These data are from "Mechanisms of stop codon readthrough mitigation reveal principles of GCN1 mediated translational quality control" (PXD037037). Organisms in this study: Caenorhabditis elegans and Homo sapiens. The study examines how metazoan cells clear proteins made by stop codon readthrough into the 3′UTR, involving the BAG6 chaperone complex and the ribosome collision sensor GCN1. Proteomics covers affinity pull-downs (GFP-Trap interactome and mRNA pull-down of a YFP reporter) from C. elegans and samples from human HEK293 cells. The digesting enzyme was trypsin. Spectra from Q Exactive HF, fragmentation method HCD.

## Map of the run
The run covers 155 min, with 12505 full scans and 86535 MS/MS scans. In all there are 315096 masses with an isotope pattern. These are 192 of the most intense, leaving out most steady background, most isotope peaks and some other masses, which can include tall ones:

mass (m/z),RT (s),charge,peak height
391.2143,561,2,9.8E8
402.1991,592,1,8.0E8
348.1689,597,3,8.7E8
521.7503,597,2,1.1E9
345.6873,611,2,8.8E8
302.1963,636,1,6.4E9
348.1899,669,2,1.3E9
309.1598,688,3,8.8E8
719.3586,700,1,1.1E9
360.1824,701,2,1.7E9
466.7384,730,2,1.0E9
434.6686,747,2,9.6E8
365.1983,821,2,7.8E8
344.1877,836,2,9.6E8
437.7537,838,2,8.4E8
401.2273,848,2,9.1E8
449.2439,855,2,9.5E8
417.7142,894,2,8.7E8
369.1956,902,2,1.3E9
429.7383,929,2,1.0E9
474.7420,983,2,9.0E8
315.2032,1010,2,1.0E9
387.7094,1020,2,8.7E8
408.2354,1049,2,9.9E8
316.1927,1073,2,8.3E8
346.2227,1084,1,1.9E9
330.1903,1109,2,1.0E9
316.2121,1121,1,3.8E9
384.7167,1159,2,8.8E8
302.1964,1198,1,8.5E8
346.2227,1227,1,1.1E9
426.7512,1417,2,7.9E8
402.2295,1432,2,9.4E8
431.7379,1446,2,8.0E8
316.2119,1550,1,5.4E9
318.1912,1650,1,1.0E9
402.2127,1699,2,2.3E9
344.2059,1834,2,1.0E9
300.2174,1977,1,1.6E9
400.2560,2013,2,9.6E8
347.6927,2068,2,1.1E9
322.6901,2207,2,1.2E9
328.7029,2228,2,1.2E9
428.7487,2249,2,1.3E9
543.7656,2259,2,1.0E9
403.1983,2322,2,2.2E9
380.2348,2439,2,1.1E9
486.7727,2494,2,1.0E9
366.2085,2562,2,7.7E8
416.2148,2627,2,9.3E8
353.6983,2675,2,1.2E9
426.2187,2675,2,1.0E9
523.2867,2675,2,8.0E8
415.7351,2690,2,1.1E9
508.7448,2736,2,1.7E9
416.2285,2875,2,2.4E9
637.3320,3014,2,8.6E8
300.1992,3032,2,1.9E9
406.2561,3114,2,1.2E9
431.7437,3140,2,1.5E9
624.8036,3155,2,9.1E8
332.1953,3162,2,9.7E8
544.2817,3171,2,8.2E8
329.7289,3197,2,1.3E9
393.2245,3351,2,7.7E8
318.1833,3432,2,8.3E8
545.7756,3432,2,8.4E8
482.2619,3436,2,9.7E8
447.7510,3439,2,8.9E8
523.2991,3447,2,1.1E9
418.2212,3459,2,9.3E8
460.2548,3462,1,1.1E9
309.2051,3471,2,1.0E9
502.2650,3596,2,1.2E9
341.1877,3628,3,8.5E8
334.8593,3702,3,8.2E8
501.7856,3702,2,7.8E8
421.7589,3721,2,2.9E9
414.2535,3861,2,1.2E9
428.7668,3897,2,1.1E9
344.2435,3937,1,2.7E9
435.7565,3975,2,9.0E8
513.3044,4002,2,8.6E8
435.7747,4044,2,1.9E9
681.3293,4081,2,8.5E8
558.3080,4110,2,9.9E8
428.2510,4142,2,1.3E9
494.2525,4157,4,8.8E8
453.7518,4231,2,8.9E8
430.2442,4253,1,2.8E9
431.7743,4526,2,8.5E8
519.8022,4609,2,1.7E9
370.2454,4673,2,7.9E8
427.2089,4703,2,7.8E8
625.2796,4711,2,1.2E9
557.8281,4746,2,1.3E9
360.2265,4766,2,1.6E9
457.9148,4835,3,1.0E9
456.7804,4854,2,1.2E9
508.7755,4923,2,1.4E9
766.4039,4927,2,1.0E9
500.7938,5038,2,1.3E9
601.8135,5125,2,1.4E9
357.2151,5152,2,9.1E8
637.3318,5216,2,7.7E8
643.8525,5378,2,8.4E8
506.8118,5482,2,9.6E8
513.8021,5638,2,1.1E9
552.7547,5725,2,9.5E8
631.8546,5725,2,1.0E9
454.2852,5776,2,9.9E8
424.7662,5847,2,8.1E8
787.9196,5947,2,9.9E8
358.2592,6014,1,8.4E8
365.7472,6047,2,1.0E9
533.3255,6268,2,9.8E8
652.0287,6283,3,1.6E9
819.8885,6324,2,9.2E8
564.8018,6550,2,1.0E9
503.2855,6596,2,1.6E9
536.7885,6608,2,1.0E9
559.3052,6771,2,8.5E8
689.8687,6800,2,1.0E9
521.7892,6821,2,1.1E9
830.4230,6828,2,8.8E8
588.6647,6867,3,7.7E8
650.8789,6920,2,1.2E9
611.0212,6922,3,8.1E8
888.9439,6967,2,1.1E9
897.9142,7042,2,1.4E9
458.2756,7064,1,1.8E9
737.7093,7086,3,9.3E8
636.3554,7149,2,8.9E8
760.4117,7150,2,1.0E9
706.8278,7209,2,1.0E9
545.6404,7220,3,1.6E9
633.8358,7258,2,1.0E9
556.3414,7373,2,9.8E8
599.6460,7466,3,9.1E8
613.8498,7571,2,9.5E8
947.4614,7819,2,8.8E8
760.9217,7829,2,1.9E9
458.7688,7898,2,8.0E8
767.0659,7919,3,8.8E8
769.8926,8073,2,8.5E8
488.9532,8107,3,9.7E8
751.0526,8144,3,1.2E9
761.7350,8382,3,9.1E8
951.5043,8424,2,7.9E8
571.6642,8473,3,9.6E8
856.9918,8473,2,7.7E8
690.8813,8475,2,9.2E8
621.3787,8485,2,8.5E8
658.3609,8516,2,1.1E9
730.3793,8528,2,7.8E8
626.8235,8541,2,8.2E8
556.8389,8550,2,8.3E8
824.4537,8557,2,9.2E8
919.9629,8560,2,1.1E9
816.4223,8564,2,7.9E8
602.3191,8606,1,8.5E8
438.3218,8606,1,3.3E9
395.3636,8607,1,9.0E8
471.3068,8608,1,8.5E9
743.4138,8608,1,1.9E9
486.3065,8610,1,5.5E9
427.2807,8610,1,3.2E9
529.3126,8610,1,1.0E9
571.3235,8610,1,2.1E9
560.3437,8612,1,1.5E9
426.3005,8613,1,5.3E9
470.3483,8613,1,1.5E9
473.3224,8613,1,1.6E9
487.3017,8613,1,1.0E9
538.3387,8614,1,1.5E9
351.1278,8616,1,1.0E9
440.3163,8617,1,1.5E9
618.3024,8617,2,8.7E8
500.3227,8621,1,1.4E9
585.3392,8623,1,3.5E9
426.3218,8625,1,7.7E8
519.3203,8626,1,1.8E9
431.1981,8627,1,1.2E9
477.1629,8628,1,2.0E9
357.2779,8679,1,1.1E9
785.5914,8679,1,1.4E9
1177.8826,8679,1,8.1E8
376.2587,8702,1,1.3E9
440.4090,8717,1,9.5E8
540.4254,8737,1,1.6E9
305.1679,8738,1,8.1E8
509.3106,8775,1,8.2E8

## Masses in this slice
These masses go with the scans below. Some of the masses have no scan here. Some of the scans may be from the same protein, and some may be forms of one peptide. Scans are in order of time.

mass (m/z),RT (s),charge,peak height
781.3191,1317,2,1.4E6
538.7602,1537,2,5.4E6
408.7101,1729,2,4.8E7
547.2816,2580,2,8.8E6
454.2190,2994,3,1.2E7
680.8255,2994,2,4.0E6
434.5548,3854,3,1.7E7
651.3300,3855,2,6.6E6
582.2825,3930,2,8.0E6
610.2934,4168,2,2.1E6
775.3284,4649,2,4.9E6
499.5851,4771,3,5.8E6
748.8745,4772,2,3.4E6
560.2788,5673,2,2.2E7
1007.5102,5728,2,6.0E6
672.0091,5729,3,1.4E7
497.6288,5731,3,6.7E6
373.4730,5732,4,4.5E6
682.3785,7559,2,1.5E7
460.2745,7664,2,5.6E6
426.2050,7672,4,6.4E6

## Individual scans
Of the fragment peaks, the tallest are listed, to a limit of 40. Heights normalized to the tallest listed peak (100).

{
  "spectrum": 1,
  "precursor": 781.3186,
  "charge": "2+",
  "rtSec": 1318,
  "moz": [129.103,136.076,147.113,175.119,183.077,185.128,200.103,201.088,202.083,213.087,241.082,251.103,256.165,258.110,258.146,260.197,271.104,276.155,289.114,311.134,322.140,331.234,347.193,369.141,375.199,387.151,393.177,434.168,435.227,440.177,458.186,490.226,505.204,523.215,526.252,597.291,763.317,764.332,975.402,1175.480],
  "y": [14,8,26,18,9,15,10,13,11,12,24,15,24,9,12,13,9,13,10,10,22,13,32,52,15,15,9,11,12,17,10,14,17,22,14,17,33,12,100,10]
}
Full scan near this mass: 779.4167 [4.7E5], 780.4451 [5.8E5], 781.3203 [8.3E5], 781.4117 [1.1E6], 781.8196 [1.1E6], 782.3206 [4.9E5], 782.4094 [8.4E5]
ID: EEQAEPDGTDDAER
Probability correct: 0.99
Protein: Myosin-2 (myo-2, P12845)
Peak assignments: 175.12 -> y1, 375.20 -> y3, 490.23 -> y4, 763.32 -> y7, 975.40 -> y9, 1175.48 -> y11, 387.15 -> b3, 458.19 -> b4, 241.08 -> b2-H2O, 369.14 -> b3-H2O, 440.18 -> b4-H2O, 183.08 -> int. AE-H2O, 200.10 -> int. QA, 201.09 -> int. AE, 213.09 -> int. PD, 258.11 -> int. EQ

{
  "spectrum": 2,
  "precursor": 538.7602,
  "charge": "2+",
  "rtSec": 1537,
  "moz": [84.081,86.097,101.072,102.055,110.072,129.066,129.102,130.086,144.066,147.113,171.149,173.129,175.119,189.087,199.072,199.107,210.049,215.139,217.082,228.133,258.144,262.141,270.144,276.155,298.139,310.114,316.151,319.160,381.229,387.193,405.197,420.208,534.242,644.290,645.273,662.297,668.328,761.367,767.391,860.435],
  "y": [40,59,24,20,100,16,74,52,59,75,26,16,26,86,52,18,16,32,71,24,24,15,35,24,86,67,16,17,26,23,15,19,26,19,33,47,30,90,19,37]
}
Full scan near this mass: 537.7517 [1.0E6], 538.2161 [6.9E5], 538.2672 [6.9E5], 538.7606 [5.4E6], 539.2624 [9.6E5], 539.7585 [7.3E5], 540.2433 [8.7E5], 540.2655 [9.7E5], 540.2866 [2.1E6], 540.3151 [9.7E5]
ID: DTVVQEEEK
Probability correct: 0.99
Protein: Myosin-2 (myo-2, P12845)
Peak assignments: 147.11 -> y1, 276.16 -> y2, 405.20 -> y3, 534.24 -> y4, 662.30 -> y5, 761.37 -> y6, 860.44 -> y7, 217.08 -> b2, 316.15 -> b3, 129.10 -> y1-H2O, 130.09 -> y1-NH3, 258.14 -> y2-H2O, 387.19 -> y3-H2O, 644.29 -> y5-H2O, 645.27 -> y5-NH3, 199.07 -> b2-H2O, 298.14 -> b3-H2O, 189.09 -> a2, 228.13 -> int. VQ, 84.08 -> immonium K-NH3, 101.07 -> immonium Q, 102.06 -> immonium E

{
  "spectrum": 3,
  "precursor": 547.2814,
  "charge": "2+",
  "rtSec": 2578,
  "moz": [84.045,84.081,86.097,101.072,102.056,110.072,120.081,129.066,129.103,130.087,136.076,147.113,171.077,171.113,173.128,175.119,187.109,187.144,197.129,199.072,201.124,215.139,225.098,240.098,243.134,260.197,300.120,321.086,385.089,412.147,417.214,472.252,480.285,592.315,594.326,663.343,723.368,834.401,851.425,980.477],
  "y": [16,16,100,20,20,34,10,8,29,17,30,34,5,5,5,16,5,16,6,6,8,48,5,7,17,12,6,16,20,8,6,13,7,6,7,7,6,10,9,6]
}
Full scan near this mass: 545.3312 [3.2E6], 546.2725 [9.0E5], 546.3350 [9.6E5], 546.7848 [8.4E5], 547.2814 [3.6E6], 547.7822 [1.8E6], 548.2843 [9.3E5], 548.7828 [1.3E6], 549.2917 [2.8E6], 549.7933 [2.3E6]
ID: LEQENGYLK
Probability correct: 0.99
Protein: AMPK1_CBM domain-containing protein (CELE_F46H5.7, H2L049)
Peak assignments: 147.11 -> y1, 260.20 -> y2, 480.29 -> y4, 594.33 -> y5, 723.37 -> y6, 851.43 -> y7, 980.48 -> y8, 243.13 -> b2, 129.10 -> y1-H2O, 130.09 -> y1-NH3, 834.40 -> y7-NH3, 417.21 -> y7-H2O(2+), 215.14 -> a2, 84.05 -> immonium E-H2O, 84.08 -> immonium K-NH3, 86.10 -> immonium L/I, 101.07 -> immonium Q, 102.06 -> immonium E, 136.08 -> immonium Y

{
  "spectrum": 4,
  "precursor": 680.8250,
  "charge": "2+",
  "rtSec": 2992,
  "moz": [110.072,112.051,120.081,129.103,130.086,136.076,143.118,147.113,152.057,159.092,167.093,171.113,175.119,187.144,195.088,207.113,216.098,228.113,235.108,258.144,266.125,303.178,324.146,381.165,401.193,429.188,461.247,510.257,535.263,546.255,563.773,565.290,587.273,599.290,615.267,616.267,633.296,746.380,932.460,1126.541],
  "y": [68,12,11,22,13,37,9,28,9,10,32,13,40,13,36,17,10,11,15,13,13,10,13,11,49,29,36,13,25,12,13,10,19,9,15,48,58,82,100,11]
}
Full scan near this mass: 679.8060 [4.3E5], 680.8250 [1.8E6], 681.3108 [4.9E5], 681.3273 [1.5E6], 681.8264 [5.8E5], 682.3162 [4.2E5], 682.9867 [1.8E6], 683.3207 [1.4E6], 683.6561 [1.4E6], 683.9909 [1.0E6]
ID: YAGHWLGDNTAR
Probability correct: 0.99
Protein: P-type domain-containing protein (aagr-2, Q21750)
Peak assignments: 175.12 -> y1, 461.25 -> y4, 633.30 -> y6, 746.38 -> y7, 932.46 -> y8, 535.26 -> y9(2+), 1126.54 -> y10, 563.77 -> y10(2+), 599.29 -> y11(2+), 235.11 -> b2, 429.19 -> b4, 615.27 -> b5, 616.27 -> y6-NH3, 207.11 -> a2, 401.19 -> a4, 587.27 -> a5, 143.12 -> int. LG-CO, 167.09 -> int. GH-CO, 171.11 -> int. LG, 195.09 -> int. GH, 216.10 -> int. NT, 266.13 -> int. AGH, 324.15 -> int. HW, 381.17 -> int. GHW, 110.07 -> immonium H, 136.08 -> immonium Y, 159.09 -> immonium W

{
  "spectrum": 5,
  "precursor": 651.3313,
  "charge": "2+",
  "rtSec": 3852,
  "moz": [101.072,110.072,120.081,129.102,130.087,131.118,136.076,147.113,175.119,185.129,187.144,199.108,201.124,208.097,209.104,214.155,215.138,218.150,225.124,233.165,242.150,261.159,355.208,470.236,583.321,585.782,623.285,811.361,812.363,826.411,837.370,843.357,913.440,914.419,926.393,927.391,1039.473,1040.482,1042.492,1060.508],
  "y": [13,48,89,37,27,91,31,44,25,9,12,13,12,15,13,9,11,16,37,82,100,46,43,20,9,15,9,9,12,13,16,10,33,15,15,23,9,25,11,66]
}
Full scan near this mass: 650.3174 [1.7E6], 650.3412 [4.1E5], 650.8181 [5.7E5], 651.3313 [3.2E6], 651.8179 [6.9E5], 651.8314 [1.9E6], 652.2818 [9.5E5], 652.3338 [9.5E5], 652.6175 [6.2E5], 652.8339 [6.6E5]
ID: LQFSNELDHAK
Probability correct: 0.99
Protein: Myosin-2 (myo-2, P12845)
Peak assignments: 147.11 -> y1, 218.15 -> y2, 355.21 -> y3, 470.24 -> y4, 583.32 -> y5, 826.41 -> y7, 913.44 -> y8, 1060.51 -> y9, 242.15 -> b2, 129.10 -> y1-H2O, 130.09 -> y1-NH3, 201.12 -> y2-NH3, 1042.49 -> y9-H2O, 585.78 -> y10-H2O(2+), 225.12 -> b2-NH3, 214.16 -> a2, 209.10 -> int. HA, 101.07 -> immonium Q, 110.07 -> immonium H, 120.08 -> immonium F

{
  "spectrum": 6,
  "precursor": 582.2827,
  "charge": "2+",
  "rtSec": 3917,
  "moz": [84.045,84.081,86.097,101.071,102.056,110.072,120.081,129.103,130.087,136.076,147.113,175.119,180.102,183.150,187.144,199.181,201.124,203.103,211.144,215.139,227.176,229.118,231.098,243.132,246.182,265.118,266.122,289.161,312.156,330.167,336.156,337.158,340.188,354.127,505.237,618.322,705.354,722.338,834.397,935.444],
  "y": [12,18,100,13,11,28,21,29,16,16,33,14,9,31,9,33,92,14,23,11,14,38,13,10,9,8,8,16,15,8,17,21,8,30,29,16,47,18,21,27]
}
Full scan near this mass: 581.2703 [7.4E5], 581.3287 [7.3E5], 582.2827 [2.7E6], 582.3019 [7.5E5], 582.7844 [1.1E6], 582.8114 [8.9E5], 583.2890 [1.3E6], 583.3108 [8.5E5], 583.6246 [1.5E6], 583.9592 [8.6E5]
ID: DLTESLSEGGR
Probability correct: 0.99
Protein: Myosin-2 (myo-2, P12845)
Peak assignments: 175.12 -> y1, 289.16 -> y3, 505.24 -> y5, 618.32 -> y6, 705.35 -> y7, 834.40 -> y8, 935.44 -> y9, 229.12 -> b2, 330.17 -> b3, 312.16 -> b3-H2O, 201.12 -> a2, 187.14 -> int. LT-CO, 203.10 -> int. TE-CO, 215.14 -> int. LT, 231.10 -> int. TE, 84.05 -> immonium E-H2O, 86.10 -> immonium L/I, 102.06 -> immonium E

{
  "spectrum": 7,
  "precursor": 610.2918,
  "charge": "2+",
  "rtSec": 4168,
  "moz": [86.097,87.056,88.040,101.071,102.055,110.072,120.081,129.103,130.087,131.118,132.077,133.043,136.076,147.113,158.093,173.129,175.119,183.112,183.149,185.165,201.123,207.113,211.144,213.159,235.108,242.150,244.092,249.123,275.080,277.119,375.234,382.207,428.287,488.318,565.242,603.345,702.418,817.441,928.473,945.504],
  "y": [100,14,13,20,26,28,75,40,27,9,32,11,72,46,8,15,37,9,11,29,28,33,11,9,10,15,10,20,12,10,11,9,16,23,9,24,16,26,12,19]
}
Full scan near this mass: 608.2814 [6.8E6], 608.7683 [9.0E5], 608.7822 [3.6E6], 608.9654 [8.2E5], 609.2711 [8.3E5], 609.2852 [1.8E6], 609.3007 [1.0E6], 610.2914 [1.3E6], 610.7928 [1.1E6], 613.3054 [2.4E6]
ID: NC(+57.02)QDVDLSLR
Probability correct: 0.99
Protein: Myosin-2 (myo-2, P12845)
Peak assignments: 175.12 -> y1, 375.23 -> y3, 488.32 -> y4, 603.35 -> y5, 702.42 -> y6, 817.44 -> y7, 945.50 -> y8, 275.08 -> b2, 158.09 -> y1-NH3, 928.47 -> y8-NH3, 87.06 -> a1, 86.10 -> immonium L/I, 88.04 -> immonium D, 101.07 -> immonium Q, 133.04 -> immonium C(cam)

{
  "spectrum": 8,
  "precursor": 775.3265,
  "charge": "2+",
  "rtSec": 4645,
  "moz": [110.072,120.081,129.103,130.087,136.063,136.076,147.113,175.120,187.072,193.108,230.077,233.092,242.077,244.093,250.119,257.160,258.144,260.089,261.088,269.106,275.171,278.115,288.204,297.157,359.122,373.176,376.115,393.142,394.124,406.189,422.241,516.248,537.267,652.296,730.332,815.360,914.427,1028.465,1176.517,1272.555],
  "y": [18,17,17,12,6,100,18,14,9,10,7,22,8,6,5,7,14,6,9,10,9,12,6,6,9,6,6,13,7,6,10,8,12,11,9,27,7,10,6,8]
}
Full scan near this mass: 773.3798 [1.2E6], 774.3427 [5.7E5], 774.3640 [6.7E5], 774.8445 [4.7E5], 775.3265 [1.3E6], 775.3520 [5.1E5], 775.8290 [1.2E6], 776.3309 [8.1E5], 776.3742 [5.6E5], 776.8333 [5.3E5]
ID: YNDENVYDDFQK
Probability correct: 0.99
Protein: RSD-2 domain-containing protein (rsd-2, Q9XUE3)
Peak assignments: 147.11 -> y1, 275.17 -> y2, 422.24 -> y3, 537.27 -> y4, 652.30 -> y5, 815.36 -> y6, 914.43 -> y7, 1028.47 -> y8, 1272.56 -> y10, 278.12 -> b2, 393.14 -> b3, 129.10 -> y1-H2O, 130.09 -> y1-NH3, 257.16 -> y2-H2O, 258.14 -> y2-NH3, 261.09 -> b2-NH3, 376.12 -> b3-NH3, 250.12 -> a2, 230.08 -> int. ND, 244.09 -> int. EN, 359.12 -> int. NDE, 394.12 -> int. YDD, 120.08 -> immonium F, 136.08 -> immonium Y

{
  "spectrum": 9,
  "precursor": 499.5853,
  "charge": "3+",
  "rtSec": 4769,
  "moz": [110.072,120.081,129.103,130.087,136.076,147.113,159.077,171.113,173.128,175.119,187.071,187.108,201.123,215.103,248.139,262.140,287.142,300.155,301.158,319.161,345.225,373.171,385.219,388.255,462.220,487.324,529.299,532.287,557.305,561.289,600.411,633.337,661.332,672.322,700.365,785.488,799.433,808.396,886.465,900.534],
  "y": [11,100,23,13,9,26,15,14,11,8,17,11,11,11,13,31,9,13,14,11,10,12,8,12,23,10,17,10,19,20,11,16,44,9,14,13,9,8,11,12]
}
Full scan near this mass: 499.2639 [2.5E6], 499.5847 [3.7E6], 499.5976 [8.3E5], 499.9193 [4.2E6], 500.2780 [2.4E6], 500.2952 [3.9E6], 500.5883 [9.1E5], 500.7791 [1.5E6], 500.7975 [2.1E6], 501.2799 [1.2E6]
ID: VREFEFQVAEDK
Probability correct: 0.99
Protein: Myosin-2 (myo-2, P12845)
Peak assignments: 147.11 -> y1, 262.14 -> y2, 462.22 -> y4, 561.29 -> y5, 385.22 -> b3, 532.29 -> b4, 661.33 -> b5, 808.40 -> b6, 129.10 -> y1-H2O, 130.09 -> y1-NH3, 373.17 -> y3-H2O, 672.32 -> y6-NH3, 120.08 -> b2-NH3(2+), 633.34 -> a5, 171.11 -> int. VA, 300.16 -> int. VAE

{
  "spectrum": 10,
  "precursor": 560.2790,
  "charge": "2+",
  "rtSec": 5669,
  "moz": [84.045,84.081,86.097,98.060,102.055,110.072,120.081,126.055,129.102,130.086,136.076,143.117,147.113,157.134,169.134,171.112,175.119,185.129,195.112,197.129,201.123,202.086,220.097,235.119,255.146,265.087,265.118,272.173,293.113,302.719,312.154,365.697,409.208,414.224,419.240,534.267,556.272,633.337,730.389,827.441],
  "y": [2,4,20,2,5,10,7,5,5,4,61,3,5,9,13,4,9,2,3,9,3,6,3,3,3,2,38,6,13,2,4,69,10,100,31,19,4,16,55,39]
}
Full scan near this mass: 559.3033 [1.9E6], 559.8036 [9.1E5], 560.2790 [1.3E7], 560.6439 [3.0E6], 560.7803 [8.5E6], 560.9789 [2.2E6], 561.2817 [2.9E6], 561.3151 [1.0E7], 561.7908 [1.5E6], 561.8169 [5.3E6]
ID: YEPPVDFPR
Probability correct: 0.99
Protein: P-type domain-containing protein (aagr-2, Q21750)
Peak assignments: 175.12 -> y1, 272.17 -> y2, 419.24 -> y3, 534.27 -> y4, 633.34 -> y5, 730.39 -> y6, 365.70 -> y6(2+), 827.44 -> y7, 414.22 -> y7(2+), 293.11 -> b2, 255.15 -> y2-NH3, 265.12 -> a2, 169.13 -> int. PV-CO, 195.11 -> int. PP, 197.13 -> int. PV, 312.15 -> int. PVD, 409.21 -> int. PPVD, 556.27 -> int. PPVDF, 84.05 -> immonium E-H2O, 102.06 -> immonium E, 120.08 -> immonium F, 136.08 -> immonium Y

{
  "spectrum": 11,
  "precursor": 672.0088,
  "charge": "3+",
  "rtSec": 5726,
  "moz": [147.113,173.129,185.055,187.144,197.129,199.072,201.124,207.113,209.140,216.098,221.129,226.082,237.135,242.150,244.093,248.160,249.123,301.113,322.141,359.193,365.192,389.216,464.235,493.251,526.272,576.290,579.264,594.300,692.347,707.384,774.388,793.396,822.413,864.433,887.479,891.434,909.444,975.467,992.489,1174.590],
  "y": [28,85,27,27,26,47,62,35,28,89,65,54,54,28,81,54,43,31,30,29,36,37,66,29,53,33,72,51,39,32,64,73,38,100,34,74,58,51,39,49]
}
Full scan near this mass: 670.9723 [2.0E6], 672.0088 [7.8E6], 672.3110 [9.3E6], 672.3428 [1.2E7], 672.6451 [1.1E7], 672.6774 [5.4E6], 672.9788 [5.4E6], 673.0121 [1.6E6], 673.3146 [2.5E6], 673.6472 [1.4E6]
ID: VHQQTIDSIQATLDSETK
Probability correct: 0.99
Protein: Myosin-2 (myo-2, P12845)
Peak assignments: 147.11 -> y1, 248.16 -> y2, 464.24 -> y4, 579.26 -> y5, 692.35 -> y6, 793.40 -> y7, 864.43 -> y8, 992.49 -> y9, 237.14 -> b2, 365.19 -> b3, 493.25 -> b4, 594.30 -> b5, 707.38 -> b6, 822.41 -> b7, 909.44 -> b8, 359.19 -> y3-H2O, 975.47 -> y9-NH3, 1174.59 -> y11-H2O, 576.29 -> b5-H2O, 891.43 -> b8-H2O, 209.14 -> a2, 173.13 -> int. SI-CO, 201.12 -> int. SI, 242.15 -> int. IQ
Likely also present: NEGYTFESAEITFHNQK, 3+, precursor 672.31. Ions: 244.09 -> b2, 301.11 -> b3, 389.22 -> y3, 526.27 -> y4, 774.39 -> y6, 887.48 -> y7

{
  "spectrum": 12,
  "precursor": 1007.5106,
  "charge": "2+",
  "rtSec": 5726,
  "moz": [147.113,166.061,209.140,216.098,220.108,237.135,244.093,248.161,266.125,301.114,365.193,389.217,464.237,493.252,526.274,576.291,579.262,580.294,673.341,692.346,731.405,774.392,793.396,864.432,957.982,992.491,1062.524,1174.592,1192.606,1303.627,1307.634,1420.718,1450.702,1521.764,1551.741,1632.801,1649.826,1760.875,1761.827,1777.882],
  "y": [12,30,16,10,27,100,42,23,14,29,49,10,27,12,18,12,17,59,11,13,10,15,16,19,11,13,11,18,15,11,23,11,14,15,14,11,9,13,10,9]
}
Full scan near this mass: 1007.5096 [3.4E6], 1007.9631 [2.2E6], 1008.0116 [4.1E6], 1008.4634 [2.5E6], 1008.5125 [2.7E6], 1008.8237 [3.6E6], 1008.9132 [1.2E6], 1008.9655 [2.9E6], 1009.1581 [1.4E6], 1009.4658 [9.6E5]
Same neutral mass as scan 11, at another charge and at about the same time. The peaks in common include scan 11's y1, y2, y4, y5, y6, y7, y8 and y9.
ID: VHQQTIDSIQATLDSETK
Probability correct: 0.99
Protein: Myosin-2 (myo-2, P12845)
Peak assignments: 147.11 -> y1, 248.16 -> y2, 464.24 -> y4, 579.26 -> y5, 692.35 -> y6, 793.40 -> y7, 864.43 -> y8, 992.49 -> y9, 1192.61 -> y11, 1307.63 -> y12, 1420.72 -> y13, 1521.76 -> y14, 1649.83 -> y15, 1777.88 -> y16, 957.98 -> y17(2+), 237.14 -> b2, 365.19 -> b3, 493.25 -> b4, 1174.59 -> y11-H2O, 1632.80 -> y15-NH3, 576.29 -> b5-H2O, 209.14 -> a2, 266.13 -> int. HQ
Likely also present: NEGYTFESAEITFHNQK, 2+, precursor 1007.96. Ions: 244.09 -> b2, 301.11 -> b3, 389.22 -> y3, 526.27 -> y4, 673.34 -> y5, 774.39 -> y6, 1303.63 -> y11, 1450.70 -> y12, 1551.74 -> y13

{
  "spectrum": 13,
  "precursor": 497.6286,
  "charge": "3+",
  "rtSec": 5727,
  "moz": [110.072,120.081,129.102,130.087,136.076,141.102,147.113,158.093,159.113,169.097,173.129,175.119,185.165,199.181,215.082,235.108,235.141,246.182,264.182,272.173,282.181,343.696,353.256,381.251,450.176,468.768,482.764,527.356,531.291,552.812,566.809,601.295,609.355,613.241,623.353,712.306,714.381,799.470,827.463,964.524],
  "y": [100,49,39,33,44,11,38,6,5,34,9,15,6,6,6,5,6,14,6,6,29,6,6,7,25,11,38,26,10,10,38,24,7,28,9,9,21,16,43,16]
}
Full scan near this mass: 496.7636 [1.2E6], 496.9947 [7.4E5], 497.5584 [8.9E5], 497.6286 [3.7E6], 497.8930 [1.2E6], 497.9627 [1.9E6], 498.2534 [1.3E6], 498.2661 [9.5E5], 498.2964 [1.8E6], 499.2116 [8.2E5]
ID: SLRDEILHPAIVK
Probability correct: 0.99
Protein: Uncharacterized protein (CELE_F53F4.16, Q6BES8)
Peak assignments: 147.11 -> y1, 246.18 -> y2, 527.36 -> y5, 264.18 -> y5(2+), 601.30 -> b5, 714.38 -> b6, 827.46 -> b7, 964.52 -> b8, 482.76 -> b8(2+), 531.29 -> b9(2+), 566.81 -> b10(2+), 623.35 -> b11(2+), 129.10 -> y1-H2O, 130.09 -> y1-NH3, 173.13 -> a2, 799.47 -> a7, 141.10 -> int. PA-CO, 169.10 -> int. PA, 282.18 -> int. PAI, 381.25 -> int. PAIV, 110.07 -> immonium H

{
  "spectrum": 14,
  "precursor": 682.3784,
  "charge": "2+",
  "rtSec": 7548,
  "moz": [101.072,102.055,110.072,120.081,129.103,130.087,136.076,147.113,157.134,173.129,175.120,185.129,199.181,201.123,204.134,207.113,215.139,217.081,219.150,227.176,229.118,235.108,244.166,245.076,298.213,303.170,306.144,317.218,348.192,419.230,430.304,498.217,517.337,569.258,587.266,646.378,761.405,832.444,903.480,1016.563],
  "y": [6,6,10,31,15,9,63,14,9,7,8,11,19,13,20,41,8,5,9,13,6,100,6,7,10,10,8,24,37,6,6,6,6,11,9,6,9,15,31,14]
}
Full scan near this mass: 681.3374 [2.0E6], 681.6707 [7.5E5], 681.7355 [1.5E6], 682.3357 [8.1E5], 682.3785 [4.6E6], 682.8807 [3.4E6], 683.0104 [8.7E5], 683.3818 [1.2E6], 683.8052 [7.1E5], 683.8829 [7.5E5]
ID: YALLAADESIIGK
Probability correct: 0.99
Protein: Myosin-2 (myo-2, P12845)
Peak assignments: 147.11 -> y1, 204.13 -> y2, 317.22 -> y3, 430.30 -> y4, 517.34 -> y5, 646.38 -> y6, 761.41 -> y7, 832.44 -> y8, 903.48 -> y9, 1016.56 -> y10, 235.11 -> b2, 348.19 -> b3, 129.10 -> y1-H2O, 130.09 -> y1-NH3, 207.11 -> a2, 157.13 -> int. AL-CO, 173.13 -> int. SI-CO, 185.13 -> int. AL, 199.18 -> int. LL-CO, 201.12 -> int. SI, 217.08 -> int. ES, 227.18 -> int. LL, 245.08 -> int. DE, 298.21 -> int. ALL, 102.06 -> immonium E, 136.08 -> immonium Y

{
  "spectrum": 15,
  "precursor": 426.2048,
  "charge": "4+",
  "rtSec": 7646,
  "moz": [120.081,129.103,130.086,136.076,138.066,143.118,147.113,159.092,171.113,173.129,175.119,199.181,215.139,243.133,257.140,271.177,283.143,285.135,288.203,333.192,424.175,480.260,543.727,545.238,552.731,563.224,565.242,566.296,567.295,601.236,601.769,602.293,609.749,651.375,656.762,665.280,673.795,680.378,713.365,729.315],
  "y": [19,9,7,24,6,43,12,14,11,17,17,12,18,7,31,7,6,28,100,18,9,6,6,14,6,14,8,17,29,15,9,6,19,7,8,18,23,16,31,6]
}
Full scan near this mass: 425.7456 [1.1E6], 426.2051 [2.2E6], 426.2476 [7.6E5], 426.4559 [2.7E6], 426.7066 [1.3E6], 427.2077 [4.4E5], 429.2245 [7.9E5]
ID: no peptide assigned

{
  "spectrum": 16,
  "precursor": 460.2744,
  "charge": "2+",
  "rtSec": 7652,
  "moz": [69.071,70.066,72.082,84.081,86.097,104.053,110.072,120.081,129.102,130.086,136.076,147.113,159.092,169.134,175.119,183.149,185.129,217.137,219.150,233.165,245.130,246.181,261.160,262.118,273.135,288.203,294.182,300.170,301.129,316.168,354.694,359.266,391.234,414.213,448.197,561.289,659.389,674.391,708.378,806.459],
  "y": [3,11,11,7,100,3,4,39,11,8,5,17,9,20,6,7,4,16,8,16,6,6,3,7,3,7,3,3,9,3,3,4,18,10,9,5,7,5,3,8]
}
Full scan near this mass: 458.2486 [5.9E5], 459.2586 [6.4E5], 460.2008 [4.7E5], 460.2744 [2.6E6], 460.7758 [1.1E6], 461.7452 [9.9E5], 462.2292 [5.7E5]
ID: IFNWLVK
Probability correct: 0.98
Protein: Myosin-2 (myo-2, P12845)
Peak assignments: 147.11 -> y1, 246.18 -> y2, 359.27 -> y3, 659.39 -> y5, 806.46 -> y6, 261.16 -> b2, 561.29 -> b4, 129.10 -> y1-H2O, 130.09 -> y1-NH3, 233.17 -> a2, 262.12 -> int. FN, 273.14 -> int. NW-CO, 300.17 -> int. WL, 301.13 -> int. NW, 414.21 -> int. NWL, 448.20 -> int. FNW, 72.08 -> immonium V, 84.08 -> immonium K-NH3, 86.10 -> immonium L/I, 120.08 -> immonium F, 159.09 -> immonium W

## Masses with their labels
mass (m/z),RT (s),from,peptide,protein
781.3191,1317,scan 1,EEQAEPDGTDDAER,myo-2
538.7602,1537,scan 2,DTVVQEEEK,myo-2
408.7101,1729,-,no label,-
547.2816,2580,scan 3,LEQENGYLK,AMPK1_CBM domain-containing protein (H2L049)
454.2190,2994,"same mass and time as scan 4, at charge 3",YAGHWLGDNTAR,aagr-2
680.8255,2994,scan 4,YAGHWLGDNTAR,aagr-2
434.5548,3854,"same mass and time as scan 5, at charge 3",LQFSNELDHAK,myo-2
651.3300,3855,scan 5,LQFSNELDHAK,myo-2
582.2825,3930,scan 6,DLTESLSEGGR,myo-2
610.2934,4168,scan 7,NC(+57.02)QDVDLSLR,myo-2
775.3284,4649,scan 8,YNDENVYDDFQK,rsd-2
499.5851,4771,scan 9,VREFEFQVAEDK,myo-2
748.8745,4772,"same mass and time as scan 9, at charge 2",VREFEFQVAEDK,myo-2
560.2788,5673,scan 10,YEPPVDFPR,aagr-2
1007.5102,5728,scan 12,VHQQTIDSIQATLDSETK,myo-2
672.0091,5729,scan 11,VHQQTIDSIQATLDSETK,myo-2
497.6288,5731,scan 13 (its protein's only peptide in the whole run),SLRDEILHPAIVK,Uncharacterized protein (Q6BES8) (rests on one peptide)
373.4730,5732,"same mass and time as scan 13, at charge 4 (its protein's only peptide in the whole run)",SLRDEILHPAIVK,Uncharacterized protein (Q6BES8) (rests on one peptide)
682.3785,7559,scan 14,YALLAADESIIGK,myo-2
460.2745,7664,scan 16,IFNWLVK,myo-2
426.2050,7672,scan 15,no label,-

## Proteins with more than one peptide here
- Scans 1, 2, 5, 6, 7, 9, 11, 12, 14 and 16: 9 peptides of Myosin-2 (myo-2, P12845). These scans cover residues 374-387, 439-445, 735-747, 877-885, 969-978, 1322-1332, 1527-1537, 1605-1622 and 1863-1874 of its 1947 residues.
- Scans 4 and 10: 2 peptides of P-type domain-containing protein (aagr-2, Q21750). These scans cover residues 112-120 and 580-591 of its 955 residues.